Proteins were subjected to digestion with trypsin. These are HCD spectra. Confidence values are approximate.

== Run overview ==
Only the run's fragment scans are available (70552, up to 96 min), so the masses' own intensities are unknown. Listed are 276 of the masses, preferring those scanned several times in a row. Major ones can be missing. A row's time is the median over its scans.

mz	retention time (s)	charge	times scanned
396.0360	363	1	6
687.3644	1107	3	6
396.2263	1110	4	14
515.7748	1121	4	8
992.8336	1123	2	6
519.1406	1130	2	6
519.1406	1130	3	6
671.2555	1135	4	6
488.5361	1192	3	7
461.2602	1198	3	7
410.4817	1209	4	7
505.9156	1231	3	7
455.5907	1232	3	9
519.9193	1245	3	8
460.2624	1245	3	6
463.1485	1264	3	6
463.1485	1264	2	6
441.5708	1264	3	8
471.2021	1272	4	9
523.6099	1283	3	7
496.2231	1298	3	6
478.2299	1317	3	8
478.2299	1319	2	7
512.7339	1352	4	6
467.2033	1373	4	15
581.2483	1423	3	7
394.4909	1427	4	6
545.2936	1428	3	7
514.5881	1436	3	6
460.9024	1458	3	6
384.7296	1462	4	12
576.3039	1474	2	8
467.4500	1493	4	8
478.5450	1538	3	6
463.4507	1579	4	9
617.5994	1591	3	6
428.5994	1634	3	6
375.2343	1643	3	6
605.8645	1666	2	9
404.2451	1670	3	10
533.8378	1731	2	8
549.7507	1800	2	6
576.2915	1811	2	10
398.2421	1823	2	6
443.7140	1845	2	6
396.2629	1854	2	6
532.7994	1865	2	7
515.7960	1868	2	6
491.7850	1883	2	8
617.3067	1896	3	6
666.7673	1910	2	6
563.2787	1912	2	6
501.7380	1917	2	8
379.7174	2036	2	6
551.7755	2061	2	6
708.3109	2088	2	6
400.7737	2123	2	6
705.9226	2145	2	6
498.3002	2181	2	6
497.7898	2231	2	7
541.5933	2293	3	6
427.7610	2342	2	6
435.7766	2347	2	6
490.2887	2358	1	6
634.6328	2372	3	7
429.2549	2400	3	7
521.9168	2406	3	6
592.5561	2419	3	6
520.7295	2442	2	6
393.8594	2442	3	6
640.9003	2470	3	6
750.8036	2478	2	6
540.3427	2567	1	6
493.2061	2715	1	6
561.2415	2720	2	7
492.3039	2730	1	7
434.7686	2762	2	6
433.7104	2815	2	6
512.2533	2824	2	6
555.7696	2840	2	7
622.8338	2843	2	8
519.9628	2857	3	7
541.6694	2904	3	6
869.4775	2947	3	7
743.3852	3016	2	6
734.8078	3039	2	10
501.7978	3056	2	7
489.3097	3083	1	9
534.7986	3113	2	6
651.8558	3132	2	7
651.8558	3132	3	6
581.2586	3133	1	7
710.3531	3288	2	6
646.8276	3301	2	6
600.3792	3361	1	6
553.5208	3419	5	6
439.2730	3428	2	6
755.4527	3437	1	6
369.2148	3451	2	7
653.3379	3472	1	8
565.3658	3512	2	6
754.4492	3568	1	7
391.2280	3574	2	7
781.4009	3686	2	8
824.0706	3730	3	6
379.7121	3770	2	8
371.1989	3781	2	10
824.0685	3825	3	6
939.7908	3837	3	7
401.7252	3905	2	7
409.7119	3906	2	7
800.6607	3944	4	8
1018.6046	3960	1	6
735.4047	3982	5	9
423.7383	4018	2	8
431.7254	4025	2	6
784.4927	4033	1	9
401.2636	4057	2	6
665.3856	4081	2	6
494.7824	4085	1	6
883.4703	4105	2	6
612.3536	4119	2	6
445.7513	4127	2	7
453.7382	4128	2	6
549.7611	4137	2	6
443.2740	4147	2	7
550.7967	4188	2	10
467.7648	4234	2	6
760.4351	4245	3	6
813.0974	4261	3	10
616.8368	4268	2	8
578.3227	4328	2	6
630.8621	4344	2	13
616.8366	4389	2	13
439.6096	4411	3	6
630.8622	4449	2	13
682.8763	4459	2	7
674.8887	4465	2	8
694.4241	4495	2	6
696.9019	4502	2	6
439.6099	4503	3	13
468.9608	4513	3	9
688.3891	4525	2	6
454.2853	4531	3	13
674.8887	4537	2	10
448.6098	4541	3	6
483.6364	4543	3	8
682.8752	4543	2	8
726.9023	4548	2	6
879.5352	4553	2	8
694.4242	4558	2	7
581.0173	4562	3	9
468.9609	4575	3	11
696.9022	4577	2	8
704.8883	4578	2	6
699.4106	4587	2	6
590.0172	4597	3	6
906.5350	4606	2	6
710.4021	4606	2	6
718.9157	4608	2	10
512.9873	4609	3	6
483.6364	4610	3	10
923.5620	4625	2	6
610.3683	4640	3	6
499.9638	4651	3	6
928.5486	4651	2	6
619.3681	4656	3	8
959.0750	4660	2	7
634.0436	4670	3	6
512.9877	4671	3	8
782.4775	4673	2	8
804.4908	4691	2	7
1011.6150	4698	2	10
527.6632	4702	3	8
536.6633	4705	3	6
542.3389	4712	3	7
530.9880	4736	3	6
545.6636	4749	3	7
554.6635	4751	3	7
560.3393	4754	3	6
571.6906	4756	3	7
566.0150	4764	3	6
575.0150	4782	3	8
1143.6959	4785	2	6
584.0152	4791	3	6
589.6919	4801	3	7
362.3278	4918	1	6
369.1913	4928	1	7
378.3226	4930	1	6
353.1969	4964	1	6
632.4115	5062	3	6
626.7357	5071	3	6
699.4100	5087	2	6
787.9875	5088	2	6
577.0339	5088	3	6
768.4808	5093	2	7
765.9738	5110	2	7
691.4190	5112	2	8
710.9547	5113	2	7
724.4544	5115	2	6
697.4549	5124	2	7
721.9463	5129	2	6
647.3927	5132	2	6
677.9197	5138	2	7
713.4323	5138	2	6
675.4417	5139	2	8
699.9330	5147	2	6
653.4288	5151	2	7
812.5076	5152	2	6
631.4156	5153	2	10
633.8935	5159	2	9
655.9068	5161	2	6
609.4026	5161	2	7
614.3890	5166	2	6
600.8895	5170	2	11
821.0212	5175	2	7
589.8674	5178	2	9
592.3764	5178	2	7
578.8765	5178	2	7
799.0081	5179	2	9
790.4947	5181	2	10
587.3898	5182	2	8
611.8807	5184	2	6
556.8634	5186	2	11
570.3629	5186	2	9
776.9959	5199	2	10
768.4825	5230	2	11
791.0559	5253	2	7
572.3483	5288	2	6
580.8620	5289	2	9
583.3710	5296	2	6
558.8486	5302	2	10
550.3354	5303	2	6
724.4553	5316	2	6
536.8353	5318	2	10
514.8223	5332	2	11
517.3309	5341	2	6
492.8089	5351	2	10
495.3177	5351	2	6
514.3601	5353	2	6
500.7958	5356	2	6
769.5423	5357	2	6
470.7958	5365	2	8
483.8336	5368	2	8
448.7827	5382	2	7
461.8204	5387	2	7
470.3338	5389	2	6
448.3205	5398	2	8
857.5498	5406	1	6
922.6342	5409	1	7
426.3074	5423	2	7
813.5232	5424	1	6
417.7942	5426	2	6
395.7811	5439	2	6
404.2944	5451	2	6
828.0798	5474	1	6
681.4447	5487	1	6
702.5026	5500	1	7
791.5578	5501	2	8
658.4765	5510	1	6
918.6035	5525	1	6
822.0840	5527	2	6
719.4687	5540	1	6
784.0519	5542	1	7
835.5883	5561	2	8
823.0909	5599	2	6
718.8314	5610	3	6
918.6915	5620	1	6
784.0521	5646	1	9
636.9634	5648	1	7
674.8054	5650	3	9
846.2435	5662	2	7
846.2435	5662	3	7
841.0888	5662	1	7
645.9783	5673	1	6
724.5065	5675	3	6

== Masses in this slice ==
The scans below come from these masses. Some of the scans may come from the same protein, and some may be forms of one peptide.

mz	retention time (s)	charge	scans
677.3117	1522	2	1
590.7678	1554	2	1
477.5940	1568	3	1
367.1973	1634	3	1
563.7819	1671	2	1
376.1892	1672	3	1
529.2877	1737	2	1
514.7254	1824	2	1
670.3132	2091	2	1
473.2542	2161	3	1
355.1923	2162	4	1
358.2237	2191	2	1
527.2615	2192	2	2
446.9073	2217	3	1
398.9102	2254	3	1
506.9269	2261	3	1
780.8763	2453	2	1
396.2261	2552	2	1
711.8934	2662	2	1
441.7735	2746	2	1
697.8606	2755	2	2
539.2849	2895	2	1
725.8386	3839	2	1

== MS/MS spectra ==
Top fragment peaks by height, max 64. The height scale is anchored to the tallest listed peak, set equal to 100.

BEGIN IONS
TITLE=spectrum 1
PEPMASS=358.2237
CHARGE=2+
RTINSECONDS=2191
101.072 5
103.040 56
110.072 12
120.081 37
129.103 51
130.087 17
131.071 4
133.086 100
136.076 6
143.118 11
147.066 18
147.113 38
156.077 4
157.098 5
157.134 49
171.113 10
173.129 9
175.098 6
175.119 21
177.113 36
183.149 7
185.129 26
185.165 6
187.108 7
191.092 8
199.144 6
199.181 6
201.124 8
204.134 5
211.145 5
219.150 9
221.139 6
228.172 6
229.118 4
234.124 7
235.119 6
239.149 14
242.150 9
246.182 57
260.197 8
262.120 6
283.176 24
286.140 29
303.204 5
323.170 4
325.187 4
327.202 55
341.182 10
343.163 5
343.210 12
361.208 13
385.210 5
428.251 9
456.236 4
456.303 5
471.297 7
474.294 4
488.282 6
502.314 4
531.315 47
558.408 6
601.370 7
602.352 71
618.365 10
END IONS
Ion assignments:
  129.10 y1-H2O
  130.09 y1-NH3
  147.11 y1
  157.13 a2
  185.13 b2
  228.17 y2-H2O
  242.15 b3
  246.18 y2
  286.14 internal GLD
  361.21 y3
  385.21 internal GLDV
  474.29 y4
  531.32 y5
  602.35 y6
Candidate peptides:
- IAGLDVK: high

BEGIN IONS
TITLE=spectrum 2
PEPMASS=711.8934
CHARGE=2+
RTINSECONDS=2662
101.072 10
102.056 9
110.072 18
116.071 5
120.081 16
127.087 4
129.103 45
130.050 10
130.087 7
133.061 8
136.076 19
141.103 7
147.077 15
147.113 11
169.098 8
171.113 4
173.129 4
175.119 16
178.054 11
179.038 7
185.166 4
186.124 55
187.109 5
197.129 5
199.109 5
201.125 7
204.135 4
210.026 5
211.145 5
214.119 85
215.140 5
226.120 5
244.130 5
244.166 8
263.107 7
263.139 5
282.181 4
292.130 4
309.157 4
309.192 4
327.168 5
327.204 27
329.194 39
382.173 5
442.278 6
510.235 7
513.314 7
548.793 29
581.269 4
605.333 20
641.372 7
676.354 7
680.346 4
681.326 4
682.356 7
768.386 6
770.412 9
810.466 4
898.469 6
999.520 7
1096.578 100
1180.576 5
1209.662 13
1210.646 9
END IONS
Ion assignments:
  101.07 imm. Q
  102.06 imm. E
  171.11 internal PT-CO
  175.12 y1
  186.12 a2
  199.11 internal PT
  211.15 internal LP
  214.12 b2
  282.18 internal ALP
  309.16 internal PTQ-H2O
  309.19 b3-H2O
  327.17 internal PTQ
  327.20 b3
  329.19 y3
  442.28 y4
  513.31 y5
  548.79 y10^2
  605.33 y11^2
  641.37 y6
  770.41 y7
  898.47 y8
  999.52 y9
  1096.58 y10
  1209.66 y11
Candidate peptides:
- NVLPTQEQALPGR: very high

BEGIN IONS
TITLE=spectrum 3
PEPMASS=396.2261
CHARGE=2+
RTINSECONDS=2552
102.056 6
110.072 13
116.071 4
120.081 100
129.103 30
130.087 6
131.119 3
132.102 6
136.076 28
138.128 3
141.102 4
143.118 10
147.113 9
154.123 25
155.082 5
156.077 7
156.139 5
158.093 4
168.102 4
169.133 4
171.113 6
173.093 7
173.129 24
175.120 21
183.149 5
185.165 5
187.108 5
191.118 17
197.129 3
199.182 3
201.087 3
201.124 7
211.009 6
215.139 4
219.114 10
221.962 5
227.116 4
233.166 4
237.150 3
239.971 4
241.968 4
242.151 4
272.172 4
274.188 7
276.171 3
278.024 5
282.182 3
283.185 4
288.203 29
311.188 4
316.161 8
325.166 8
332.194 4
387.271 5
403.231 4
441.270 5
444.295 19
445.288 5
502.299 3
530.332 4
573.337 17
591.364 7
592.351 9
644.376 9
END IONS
Ion assignments:
  102.06 imm. E
  120.08 imm. F
  158.09 y1-NH3
  175.12 y1
  191.12 a2
  219.11 b2
  242.15 internal AGI
  274.19 y2
  403.23 y3
  573.34 y5
  644.38 y6
Candidate peptides:
- FAGIEVR: low
- FAAVDLR: very low
Different peptides fit this precursor.

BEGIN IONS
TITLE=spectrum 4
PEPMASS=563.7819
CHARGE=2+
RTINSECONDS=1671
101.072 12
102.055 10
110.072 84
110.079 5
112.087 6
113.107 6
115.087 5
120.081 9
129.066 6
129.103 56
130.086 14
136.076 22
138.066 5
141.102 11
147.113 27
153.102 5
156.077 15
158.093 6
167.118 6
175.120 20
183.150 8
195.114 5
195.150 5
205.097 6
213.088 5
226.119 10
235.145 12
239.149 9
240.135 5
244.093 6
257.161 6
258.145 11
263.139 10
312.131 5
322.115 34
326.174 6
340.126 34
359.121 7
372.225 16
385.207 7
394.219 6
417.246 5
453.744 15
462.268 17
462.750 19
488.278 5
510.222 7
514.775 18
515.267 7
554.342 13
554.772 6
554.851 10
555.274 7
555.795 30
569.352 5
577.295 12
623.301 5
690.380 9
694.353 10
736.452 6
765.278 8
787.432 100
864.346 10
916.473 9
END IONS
Ion assignments:
  110.07 imm. H
  112.09 imm. R-NH3
  158.09 y1-NH3
  175.12 y1
  312.13 a3
  322.12 b3-H2O
  326.17 internal PID
  340.13 b3
  394.22 y7^2
  453.74 y8-H2O^2
  462.27 y4
  462.75 y8^2
  554.77 p-H2O^2
  555.27 p-H2O^2 iso1
  577.30 y5
  690.38 y6
  787.43 y7
Candidate peptides:
- SDHPIDISSR: very high

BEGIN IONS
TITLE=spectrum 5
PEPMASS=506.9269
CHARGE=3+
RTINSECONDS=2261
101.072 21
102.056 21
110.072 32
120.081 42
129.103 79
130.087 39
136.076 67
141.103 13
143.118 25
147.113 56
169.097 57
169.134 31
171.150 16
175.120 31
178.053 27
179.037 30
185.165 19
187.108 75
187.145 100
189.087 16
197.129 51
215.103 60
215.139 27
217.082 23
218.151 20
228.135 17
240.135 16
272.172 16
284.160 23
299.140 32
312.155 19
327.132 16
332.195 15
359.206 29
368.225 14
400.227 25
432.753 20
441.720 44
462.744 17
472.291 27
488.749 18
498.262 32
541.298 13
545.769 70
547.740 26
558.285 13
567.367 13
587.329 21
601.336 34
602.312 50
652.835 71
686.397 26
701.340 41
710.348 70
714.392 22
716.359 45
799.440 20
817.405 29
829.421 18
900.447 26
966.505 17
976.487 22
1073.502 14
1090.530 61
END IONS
Ion assignments:
  102.06 imm. E
  120.08 imm. F
  129.10 y1-H2O
  130.09 y1-NH3
  147.11 y1
  187.11 a2
  215.10 b2
  218.15 y2
  332.20 y3
  488.75 y8^2
  545.77 y9^2
  558.29 y5
  602.31 y10^2
  652.84 y11^2
  701.34 y12-H2O^2
  710.35 y12^2
  714.39 y6
  829.42 y7
  976.49 y8
  1073.50 y9-NH3
  1090.53 y9
Candidate peptides:
- VDTINFDRPENAK: very high

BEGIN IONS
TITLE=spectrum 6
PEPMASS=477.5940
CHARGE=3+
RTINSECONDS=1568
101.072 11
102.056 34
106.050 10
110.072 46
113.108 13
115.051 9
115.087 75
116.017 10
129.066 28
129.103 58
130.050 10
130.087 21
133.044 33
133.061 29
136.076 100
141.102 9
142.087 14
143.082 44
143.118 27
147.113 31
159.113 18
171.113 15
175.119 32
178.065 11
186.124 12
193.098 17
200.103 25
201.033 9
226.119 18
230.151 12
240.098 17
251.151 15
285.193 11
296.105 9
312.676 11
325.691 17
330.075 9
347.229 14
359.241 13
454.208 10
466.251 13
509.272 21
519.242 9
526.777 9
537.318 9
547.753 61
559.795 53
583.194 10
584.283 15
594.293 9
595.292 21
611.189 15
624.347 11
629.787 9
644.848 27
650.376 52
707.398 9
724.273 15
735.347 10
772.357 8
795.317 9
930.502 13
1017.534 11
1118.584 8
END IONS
Ion assignments:
  115.09 a2
  129.10 y1-H2O
  130.09 y1-NH3
  143.08 b2
  147.11 y1
  200.10 b3
  347.23 y3
  509.27 y10^2
  559.80 y11^2
  644.85 y13^2
  930.50 y9
  1017.53 y10
  1118.58 y11
Candidate peptides:
- AAGLTSGSARPN(deam)TVK: high

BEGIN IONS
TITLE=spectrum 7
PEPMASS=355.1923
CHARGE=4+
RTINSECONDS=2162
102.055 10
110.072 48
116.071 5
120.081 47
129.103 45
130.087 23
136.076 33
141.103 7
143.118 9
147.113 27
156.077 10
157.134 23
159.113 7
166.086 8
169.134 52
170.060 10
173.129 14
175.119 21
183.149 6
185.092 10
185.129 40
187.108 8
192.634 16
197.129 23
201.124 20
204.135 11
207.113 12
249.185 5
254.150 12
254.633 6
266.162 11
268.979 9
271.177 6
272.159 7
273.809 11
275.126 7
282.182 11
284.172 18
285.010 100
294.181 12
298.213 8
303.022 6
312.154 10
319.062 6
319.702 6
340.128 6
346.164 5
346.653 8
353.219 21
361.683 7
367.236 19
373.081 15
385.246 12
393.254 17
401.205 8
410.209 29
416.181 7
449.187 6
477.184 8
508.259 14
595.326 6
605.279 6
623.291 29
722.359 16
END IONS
Ion assignments:
  110.07 imm. H
  129.10 y1-H2O
  130.09 y1-NH3
  147.11 y1
  157.13 a2
  185.13 b2
  254.15 internal ALS-H2O
  254.63 y4^2
  266.16 y2-H2O
  272.16 internal ALS
  273.81 y7^3
  284.17 y2
  298.21 b3
  312.15 internal VDP
  340.13 internal DSH
  361.68 y6^2
  367.24 b4-H2O
  385.25 b4
  401.21 y7-H2O^2
  410.21 y7^2
  477.18 internal DSHH
  508.26 y4
  605.28 y5-H2O
  623.29 y5
  722.36 y6
Candidate peptides:
- IALSVDPVDSHHK: very high

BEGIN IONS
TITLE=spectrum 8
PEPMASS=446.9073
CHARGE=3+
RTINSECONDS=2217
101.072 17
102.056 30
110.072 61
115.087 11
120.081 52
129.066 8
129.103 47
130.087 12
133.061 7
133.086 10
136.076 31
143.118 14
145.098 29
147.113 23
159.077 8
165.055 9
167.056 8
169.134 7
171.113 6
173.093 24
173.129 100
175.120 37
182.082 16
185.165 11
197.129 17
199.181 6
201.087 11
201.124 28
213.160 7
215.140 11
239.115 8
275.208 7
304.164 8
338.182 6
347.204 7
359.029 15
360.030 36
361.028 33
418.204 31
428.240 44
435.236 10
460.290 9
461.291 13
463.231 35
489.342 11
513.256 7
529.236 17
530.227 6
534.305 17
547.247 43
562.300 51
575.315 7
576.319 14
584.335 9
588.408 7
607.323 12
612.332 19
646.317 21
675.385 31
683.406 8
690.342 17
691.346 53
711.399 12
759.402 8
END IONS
Ion assignments:
  102.06 a1
  110.07 imm. H
  175.12 y1
  215.14 a2
  304.16 y2
  338.18 internal THV
  347.20 b6^2
  418.20 y3
  463.23 b4-H2O
  529.24 y4-H2O
  530.23 y4-NH3
  547.25 y4
  562.30 b5-H2O
  646.32 y5
  675.39 b6-H2O
  759.40 y6
Candidate peptides:
- ELTHVLVENER: very high

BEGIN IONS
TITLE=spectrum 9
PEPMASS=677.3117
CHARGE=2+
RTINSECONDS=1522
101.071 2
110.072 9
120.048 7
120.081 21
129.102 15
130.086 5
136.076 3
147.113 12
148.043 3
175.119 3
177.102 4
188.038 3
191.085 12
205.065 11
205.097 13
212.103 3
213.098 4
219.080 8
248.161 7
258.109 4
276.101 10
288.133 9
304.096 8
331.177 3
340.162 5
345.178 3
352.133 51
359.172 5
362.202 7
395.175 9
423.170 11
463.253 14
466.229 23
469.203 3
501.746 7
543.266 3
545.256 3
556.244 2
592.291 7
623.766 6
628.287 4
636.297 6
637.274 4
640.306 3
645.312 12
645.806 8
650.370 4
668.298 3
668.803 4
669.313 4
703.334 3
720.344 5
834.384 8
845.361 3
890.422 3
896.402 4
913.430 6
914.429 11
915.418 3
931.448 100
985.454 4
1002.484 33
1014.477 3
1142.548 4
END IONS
Ion assignments:
  101.07 imm. Q
  120.08 imm. F
  129.10 y1-H2O
  130.09 y1-NH3
  147.11 y1
  177.10 a2
  191.09 internal M(ox)A-CO
  205.07 internal GM(ox)
  205.10 b2
  212.10 internal PN
  219.08 internal M(ox)A
  248.16 y2
  258.11 internal QE
  276.10 internal GM(ox)A
  288.13 b3-CH4SO
  340.16 internal PNQ
  345.18 y3-NH3
  352.13 b3
  359.17 b4-CH4SO
  362.20 y3
  395.18 a4
  423.17 b4
  463.25 y4
  466.23 y8^2
  469.20 internal PNQE
  501.75 y9^2
  592.29 y5
  645.31 p-CH4SO^2
  668.30 p-H2O^2
  668.80 p-NH3^2
  703.33 y6-NH3
  913.43 y8-H2O
  914.43 y8-NH3
  931.45 y8
  985.45 y9-NH3
  1002.48 y9
  1142.55 y11-CH4SO
Candidate peptides:
- FGM(ox)APNQETNTK: very high

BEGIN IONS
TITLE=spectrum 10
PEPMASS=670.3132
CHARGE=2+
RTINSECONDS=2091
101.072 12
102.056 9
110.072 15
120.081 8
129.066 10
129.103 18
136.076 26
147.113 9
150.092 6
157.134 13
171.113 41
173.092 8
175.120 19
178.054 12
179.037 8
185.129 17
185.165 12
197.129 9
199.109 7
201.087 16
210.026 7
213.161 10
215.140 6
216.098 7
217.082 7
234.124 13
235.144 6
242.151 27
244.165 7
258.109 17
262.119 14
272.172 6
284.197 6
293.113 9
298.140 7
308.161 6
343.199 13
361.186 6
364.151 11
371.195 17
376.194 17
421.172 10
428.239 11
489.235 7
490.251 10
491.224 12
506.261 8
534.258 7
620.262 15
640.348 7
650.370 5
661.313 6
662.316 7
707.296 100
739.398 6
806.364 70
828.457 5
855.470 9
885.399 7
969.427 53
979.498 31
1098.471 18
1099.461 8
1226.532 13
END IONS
Ion assignments:
  101.07 internal GA-CO
  102.06 imm. E
  129.07 internal GA
  136.08 imm. Y
  171.11 b2
  173.09 internal AE-CO
  175.12 y1
  201.09 internal AE
  217.08 internal SE
  242.15 b3
  258.11 internal GAE
  293.11 internal EY
  343.20 a4
  364.15 internal AEY
  371.20 b4
  376.19 y3
  421.17 internal GAEY
  491.22 y4
  506.26 a5
  534.26 b5
  620.26 y5
  661.31 p-H2O^2
  707.30 y6
  806.36 y7
  969.43 y8
  1098.47 y9
  1226.53 y11
Candidate peptides:
- LGAEYVSEDNSR: very high

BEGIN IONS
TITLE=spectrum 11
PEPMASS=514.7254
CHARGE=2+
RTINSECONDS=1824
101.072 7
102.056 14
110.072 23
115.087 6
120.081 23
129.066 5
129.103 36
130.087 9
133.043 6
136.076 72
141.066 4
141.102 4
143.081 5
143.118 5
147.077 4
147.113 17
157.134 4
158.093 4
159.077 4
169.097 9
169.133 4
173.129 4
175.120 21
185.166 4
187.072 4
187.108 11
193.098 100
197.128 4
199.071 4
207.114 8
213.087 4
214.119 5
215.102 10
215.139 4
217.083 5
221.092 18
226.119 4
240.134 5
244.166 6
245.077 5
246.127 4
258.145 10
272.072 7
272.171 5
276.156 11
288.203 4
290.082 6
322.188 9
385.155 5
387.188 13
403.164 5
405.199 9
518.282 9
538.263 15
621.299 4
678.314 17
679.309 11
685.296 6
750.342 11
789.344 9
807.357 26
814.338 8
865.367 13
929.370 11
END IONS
Ion assignments:
  102.06 imm. E
  120.08 imm. F
  158.09 y1-NH3
  175.12 y1
  187.11 a2
  215.10 b2
  322.19 y2
  538.26 y4
  621.30 y5-CH4SO
  685.30 y5
  750.34 y6-CH4SO
  814.34 y6
  865.37 y7-CH4SO
  929.37 y7
Candidate peptides:
- VDEM(ox)SEFR: high
Apparently also in the isolation window: GYEC(cam)IEEK, charge 2, m/z 514.22; its peaks: y1 147.11, b2 221.09, y2 276.16, y3 405.20, y4 518.28, y5 678.31, y6 807.36

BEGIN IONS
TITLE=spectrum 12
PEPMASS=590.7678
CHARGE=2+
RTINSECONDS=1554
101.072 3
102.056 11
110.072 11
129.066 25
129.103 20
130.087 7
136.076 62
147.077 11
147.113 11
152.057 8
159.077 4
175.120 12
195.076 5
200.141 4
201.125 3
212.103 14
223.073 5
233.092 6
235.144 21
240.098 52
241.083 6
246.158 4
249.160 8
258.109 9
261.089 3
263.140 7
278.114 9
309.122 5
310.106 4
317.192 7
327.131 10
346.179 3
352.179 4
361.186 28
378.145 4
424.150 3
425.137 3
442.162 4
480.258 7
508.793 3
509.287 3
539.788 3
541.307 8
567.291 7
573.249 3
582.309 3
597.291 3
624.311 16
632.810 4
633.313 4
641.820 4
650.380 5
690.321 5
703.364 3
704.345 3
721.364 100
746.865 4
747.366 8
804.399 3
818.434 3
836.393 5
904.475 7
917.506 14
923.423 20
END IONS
Ion assignments:
  101.07 imm. Q
  102.06 a1
  136.08 imm. Y
  175.12 y1
  240.10 b2-H2O
  241.08 b2-NH3
  246.16 y2
  258.11 b2
  317.19 y3
  327.13 b3-H2O
  352.18 y7-H2O^2
  361.19 y7^2
  442.16 b4-H2O
  480.26 y4
  567.29 y5
  624.31 y6
  721.36 y7
  836.39 y8
  923.42 y9
Candidate peptides:
- EQSDPGSYAAR: very high

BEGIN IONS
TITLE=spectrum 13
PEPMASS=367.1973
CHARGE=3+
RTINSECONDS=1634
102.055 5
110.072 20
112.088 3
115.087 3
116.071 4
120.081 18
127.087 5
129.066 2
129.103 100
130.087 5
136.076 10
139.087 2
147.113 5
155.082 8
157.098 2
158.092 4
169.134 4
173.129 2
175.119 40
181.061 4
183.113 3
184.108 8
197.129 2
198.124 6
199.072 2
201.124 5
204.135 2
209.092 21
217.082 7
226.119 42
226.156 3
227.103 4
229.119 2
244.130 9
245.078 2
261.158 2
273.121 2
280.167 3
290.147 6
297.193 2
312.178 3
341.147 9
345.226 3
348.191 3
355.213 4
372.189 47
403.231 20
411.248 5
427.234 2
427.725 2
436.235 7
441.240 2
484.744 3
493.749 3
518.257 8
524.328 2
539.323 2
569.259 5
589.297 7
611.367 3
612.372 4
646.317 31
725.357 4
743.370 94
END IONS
Ion assignments:
  112.09 imm. R-NH3
  127.09 internal PG-CO
  129.07 internal GA
  155.08 internal PG
  158.09 y1-NH3
  175.12 y1
  201.12 a2
  226.12 internal PGA
  226.16 internal KP
  229.12 b2
  244.13 internal DK
  273.12 y2-NH3
  290.15 y2
  341.15 internal PGAD
  372.19 y7^2
  403.23 y3
  427.23 y8-H2O^2
  427.73 y8-NH3^2
  436.24 y8^2
  484.74 y9-H2O^2
  493.75 y9^2
  518.26 y4
  569.26 internal PGADLD
  589.30 y5
  646.32 y6
  725.36 y7-H2O
  743.37 y7
Candidate peptides:
- IDKPGADLDR: very high

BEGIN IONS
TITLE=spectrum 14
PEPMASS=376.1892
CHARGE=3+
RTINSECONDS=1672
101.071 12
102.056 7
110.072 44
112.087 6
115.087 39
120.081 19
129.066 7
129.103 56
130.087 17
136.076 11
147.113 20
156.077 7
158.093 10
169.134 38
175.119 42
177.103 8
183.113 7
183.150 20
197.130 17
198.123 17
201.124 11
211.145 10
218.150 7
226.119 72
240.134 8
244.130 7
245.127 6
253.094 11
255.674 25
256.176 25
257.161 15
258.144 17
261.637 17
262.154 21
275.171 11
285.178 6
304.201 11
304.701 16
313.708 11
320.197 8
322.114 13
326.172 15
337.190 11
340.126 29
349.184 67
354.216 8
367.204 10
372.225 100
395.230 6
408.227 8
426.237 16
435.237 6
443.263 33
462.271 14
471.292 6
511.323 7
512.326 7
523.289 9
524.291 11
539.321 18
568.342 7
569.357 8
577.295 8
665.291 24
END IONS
Same neutral mass as scan 4, in a different charge state and at about the same time. Recurring here: scan 4's b3, y1, y4 and y5.
Ion assignments:
  110.07 imm. H
  112.09 imm. R-NH3
  158.09 y1-NH3
  175.12 y1
  245.13 y2-NH3
  262.15 y2
  322.11 b3-H2O
  326.17 internal PID
  340.13 b3
  349.18 y3
  462.27 y4
  577.30 y5
  665.29 b6
Candidate peptides:
- SDHPIDISSR: very high

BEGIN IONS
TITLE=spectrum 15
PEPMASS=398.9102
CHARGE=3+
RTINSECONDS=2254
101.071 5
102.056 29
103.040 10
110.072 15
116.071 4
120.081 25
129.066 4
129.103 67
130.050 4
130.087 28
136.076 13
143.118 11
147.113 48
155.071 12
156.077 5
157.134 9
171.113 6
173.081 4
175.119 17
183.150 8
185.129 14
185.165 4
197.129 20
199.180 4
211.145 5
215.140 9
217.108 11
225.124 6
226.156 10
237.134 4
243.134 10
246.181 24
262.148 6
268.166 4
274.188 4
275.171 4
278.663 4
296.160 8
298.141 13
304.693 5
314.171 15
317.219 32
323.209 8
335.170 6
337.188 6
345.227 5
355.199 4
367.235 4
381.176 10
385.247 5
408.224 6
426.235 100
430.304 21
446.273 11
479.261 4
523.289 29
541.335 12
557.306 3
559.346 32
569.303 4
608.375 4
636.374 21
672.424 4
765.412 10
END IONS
Ion assignments:
  102.06 imm. E
  129.10 y1-H2O
  130.09 y1-NH3
  143.12 internal AV-CO
  147.11 y1
  157.13 internal IA-CO
  171.11 internal AV
  183.15 internal PI-CO
  185.13 internal IA
  211.15 internal PI
  215.14 internal IE-CO
  225.12 internal IE-H2O
  226.16 b2
  243.13 internal IE
  246.18 y2
  262.15 b5^2
  296.16 internal EIA-H2O
  298.14 internal PEA
  314.17 internal EIA
  317.22 y3
  337.19 b3-H2O
  355.20 b3
  385.25 y7^2
  408.22 b4-H2O
  426.24 b4
  430.30 y4
  523.29 b5
  541.34 y5-H2O
  559.35 y5
  608.38 a6
  636.37 b6
  672.42 y6
  765.41 b7
Candidate peptides:
- KPEAPIEIAVK: very high

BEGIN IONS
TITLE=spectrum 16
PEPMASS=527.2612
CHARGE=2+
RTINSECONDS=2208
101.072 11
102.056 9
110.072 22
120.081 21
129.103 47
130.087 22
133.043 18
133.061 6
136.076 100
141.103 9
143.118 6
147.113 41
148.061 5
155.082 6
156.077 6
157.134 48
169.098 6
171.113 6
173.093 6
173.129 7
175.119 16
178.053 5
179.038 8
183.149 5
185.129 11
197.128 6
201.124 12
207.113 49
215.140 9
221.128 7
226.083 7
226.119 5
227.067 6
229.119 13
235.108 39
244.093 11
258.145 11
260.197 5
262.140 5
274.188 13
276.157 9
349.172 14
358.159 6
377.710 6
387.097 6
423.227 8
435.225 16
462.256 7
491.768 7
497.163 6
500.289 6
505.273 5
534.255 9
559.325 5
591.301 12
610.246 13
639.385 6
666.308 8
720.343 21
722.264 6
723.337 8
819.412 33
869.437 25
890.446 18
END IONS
Ion assignments:
  102.06 imm. E
  129.10 y1-H2O
  130.09 y1-NH3
  136.08 imm. Y
  147.11 y1
  207.11 a2
  235.11 b2
  262.14 y2
  349.17 y3
  358.16 internal VEE
  462.26 y4
  591.30 y5
  720.34 y6
  819.41 y7
  890.45 y8
Candidate peptides:
- YAVEEISDK: very high

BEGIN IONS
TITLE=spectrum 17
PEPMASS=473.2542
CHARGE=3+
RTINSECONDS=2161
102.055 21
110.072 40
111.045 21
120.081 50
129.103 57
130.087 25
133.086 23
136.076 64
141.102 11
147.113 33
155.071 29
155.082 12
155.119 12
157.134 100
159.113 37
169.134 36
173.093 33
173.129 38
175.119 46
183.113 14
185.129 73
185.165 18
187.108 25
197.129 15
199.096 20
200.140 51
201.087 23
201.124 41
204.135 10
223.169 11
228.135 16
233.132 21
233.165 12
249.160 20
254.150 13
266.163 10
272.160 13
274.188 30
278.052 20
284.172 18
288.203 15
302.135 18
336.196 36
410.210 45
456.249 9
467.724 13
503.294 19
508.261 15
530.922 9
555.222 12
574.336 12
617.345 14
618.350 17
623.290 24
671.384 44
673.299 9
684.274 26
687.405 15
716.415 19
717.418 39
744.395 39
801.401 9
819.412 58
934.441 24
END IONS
Same neutral mass as scan 7, in a different charge state and at about the same time. Shared peaks include that scan's b2, y1, y2, y4, y5 and y7^2.
Ion assignments:
  110.07 imm. H
  129.10 y1-H2O
  130.09 y1-NH3
  147.11 y1
  157.13 a2
  185.13 b2
  254.15 internal ALS-H2O
  266.16 y2-H2O
  272.16 internal ALS
  284.17 y2
  302.14 internal SVD
  410.21 y7^2
  467.72 y8^2
  508.26 y4
  623.29 y5
  801.40 y7-H2O
  819.41 y7
  934.44 y8
Candidate peptides:
- IALSVDPVDSHHK: very high

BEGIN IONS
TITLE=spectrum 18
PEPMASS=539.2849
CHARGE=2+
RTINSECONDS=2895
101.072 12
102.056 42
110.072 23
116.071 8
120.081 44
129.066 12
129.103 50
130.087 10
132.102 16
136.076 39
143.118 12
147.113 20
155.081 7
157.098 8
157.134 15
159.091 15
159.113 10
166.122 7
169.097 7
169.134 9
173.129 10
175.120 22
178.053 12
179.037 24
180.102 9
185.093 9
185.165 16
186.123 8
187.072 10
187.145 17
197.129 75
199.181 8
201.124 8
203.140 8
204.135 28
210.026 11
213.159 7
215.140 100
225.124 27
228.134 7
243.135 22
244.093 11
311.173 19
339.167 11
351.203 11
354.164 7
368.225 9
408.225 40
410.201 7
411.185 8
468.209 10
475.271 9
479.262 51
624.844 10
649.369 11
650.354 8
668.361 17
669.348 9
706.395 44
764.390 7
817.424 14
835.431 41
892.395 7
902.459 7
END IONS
Ion assignments:
  101.07 internal AG-CO
  102.06 a1
  120.08 imm. F
  129.07 internal AG
  129.10 y1-H2O
  130.09 y1-NH3
  147.11 y1
  186.12 y2-H2O
  187.07 internal EG
  204.14 y2
  215.14 a2
  225.12 b2-H2O
  228.13 internal GGI
  243.14 b2
  244.09 internal EGG
  351.20 y3
  354.16 b3-H2O
  408.23 y4
  411.19 b4-H2O
  468.21 b5-H2O
  479.26 y5
  649.37 y7
  706.40 y8
  817.42 y9-H2O
  835.43 y9
Candidate peptides:
- EIEGGIAGFGK: very high

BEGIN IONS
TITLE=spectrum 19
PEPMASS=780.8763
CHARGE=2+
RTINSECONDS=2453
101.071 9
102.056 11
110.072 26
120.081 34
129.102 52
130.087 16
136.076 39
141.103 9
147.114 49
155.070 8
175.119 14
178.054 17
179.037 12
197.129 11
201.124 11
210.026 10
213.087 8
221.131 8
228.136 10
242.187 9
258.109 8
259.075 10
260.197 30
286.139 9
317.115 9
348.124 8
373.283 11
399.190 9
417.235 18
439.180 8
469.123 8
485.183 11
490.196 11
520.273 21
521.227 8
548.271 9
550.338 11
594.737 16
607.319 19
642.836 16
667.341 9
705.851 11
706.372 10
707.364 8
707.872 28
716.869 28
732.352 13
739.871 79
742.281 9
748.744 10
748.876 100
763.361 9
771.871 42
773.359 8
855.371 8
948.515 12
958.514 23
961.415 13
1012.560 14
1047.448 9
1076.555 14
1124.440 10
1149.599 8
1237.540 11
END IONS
Ion assignments:
  101.07 imm. Q
  102.06 a1
  110.07 imm. H
  129.10 y1-H2O
  130.09 y1-NH3
  147.11 y1
  213.09 b2-CH4SO
  242.19 y2-H2O
  259.08 b2-H2O
  260.20 y2
  348.12 b3
  373.28 y3
  485.18 b4
  594.74 b10^2
  607.32 y10^2
  642.84 y11^2
  742.28 b6
  748.88 p-CH4SO^2
  771.87 p-H2O^2
  855.37 b7
  948.52 y8
  1076.56 y9
Candidate peptides:
- EM(ox)AHQELGM(ox)ELLK: very high

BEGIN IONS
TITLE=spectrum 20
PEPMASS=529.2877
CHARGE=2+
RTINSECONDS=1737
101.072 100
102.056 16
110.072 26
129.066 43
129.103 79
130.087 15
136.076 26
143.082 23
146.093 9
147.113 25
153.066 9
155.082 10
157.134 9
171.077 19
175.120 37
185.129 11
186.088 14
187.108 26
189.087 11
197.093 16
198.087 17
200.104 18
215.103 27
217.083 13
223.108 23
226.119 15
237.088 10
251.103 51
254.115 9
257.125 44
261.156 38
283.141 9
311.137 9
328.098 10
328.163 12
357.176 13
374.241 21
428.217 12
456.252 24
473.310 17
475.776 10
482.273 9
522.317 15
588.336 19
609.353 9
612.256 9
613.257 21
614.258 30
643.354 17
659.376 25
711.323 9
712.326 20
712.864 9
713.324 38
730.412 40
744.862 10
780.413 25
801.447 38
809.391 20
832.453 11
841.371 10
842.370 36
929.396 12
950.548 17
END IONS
Ion assignments:
  101.07 a2
  129.07 b2
  129.10 y1-H2O
  130.09 y1-NH3
  147.11 y1
  257.13 b3
  261.16 y2
  311.14 b4-NH3
  328.16 b4
  357.18 internal AADV
  374.24 y3
  456.25 y9-H2O^2
  473.31 y4
  588.34 y5
  659.38 y6
  730.41 y7
  801.45 y8
Candidate peptides:
- GAQAAADVINK: very high

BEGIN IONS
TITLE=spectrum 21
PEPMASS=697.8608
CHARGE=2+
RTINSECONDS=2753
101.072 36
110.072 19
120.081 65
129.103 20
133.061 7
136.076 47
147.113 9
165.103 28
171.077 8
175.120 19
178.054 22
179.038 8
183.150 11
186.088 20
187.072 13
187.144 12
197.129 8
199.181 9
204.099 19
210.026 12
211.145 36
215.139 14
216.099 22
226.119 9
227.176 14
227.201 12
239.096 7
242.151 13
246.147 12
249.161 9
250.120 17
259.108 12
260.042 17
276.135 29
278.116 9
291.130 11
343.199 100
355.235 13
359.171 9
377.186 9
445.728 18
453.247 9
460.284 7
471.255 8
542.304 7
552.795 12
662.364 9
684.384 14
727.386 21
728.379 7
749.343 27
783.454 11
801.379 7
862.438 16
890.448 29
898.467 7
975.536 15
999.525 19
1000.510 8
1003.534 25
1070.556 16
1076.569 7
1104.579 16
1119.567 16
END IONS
Ion assignments:
  101.07 imm. Q
  136.08 imm. Y
  186.09 y2-H2O
  187.07 y2-NH3
  204.10 y2
  291.13 y3
  445.73 b8^2
  542.30 b5
  552.80 b10^2
  727.39 b7
  890.45 b8
  975.54 a9
  1003.53 b9
  1104.58 b10
Candidate peptides:
- RAQSVANYLTSQG: very high

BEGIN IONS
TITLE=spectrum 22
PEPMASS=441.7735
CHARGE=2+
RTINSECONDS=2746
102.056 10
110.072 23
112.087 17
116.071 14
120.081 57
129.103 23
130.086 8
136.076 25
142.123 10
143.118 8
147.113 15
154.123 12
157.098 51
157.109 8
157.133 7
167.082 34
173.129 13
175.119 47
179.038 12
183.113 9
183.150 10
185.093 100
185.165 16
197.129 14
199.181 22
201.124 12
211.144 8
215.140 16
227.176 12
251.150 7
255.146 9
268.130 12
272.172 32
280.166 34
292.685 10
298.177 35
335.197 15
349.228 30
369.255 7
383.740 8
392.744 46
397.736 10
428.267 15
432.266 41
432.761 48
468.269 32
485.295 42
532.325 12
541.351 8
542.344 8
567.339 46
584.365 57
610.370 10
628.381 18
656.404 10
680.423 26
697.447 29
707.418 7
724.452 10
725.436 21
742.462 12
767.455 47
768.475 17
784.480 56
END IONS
Ion assignments:
  110.07 imm. H
  112.09 imm. R-NH3
  120.08 imm. F
  157.11 y1-H2O
  175.12 y1
  185.17 a2
  255.15 y2-NH3
  272.17 y2
  335.20 y5^2
  432.27 p-H2O^2
  432.76 p-NH3^2
  532.33 y4
  610.37 b5
  707.42 b6
Candidate peptides:
- VLHLFPR via the M+1 peak: low
- PVEKRPR via the M+1 peak: very low
Different peptides fit this precursor.

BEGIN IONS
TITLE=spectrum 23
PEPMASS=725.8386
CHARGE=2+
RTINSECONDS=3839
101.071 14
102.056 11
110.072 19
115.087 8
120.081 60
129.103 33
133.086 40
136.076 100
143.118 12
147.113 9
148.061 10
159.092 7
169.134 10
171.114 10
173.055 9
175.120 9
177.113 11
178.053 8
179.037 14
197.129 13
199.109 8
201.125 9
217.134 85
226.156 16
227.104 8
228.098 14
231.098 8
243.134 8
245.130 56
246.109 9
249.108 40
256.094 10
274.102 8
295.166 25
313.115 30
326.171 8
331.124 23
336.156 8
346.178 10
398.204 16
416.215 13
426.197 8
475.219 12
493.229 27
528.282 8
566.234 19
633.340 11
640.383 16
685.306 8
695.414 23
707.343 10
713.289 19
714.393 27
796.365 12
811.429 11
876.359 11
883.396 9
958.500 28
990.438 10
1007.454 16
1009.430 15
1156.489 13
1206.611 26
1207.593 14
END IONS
Ion assignments:
  101.07 imm. Q
  110.07 imm. H
  120.08 imm. F
  136.08 imm. Y
  173.06 b2
  246.11 a3
  256.09 b3-H2O
  274.10 b3
  295.17 y2
  313.12 b4-H2O
  331.12 b4
  426.20 b5-H2O
  707.34 y5
  990.44 y8-NH3
  1007.45 y8
  1009.43 b10
  1156.49 b11
Candidate peptides:
- DGTGIADNHQFYL: very high

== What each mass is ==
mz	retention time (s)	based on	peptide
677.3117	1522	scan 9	FGM(ox)APNQETNTK
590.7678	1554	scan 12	EQSDPGSYAAR
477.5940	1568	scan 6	AAGLTSGSARPN(deam)TVK
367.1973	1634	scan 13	IDKPGADLDR
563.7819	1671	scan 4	SDHPIDISSR
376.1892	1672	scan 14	SDHPIDISSR
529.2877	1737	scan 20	GAQAAADVINK
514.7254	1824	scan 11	VDEM(ox)SEFR
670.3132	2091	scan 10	LGAEYVSEDNSR
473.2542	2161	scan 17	IALSVDPVDSHHK
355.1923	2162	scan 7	IALSVDPVDSHHK
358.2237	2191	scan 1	IAGLDVK
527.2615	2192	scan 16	YAVEEISDK
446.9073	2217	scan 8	ELTHVLVENER
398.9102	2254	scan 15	KPEAPIEIAVK
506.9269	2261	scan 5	VDTINFDRPENAK
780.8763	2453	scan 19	EM(ox)AHQELGM(ox)ELLK
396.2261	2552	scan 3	FAGIEVR (only a guess)
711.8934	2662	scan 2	NVLPTQEQALPGR
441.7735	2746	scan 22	VLHLFPR via the M+1 peak (only a guess)
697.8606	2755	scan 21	RAQSVANYLTSQG
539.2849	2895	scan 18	EIEGGIAGFGK
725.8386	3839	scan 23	DGTGIADNHQFYL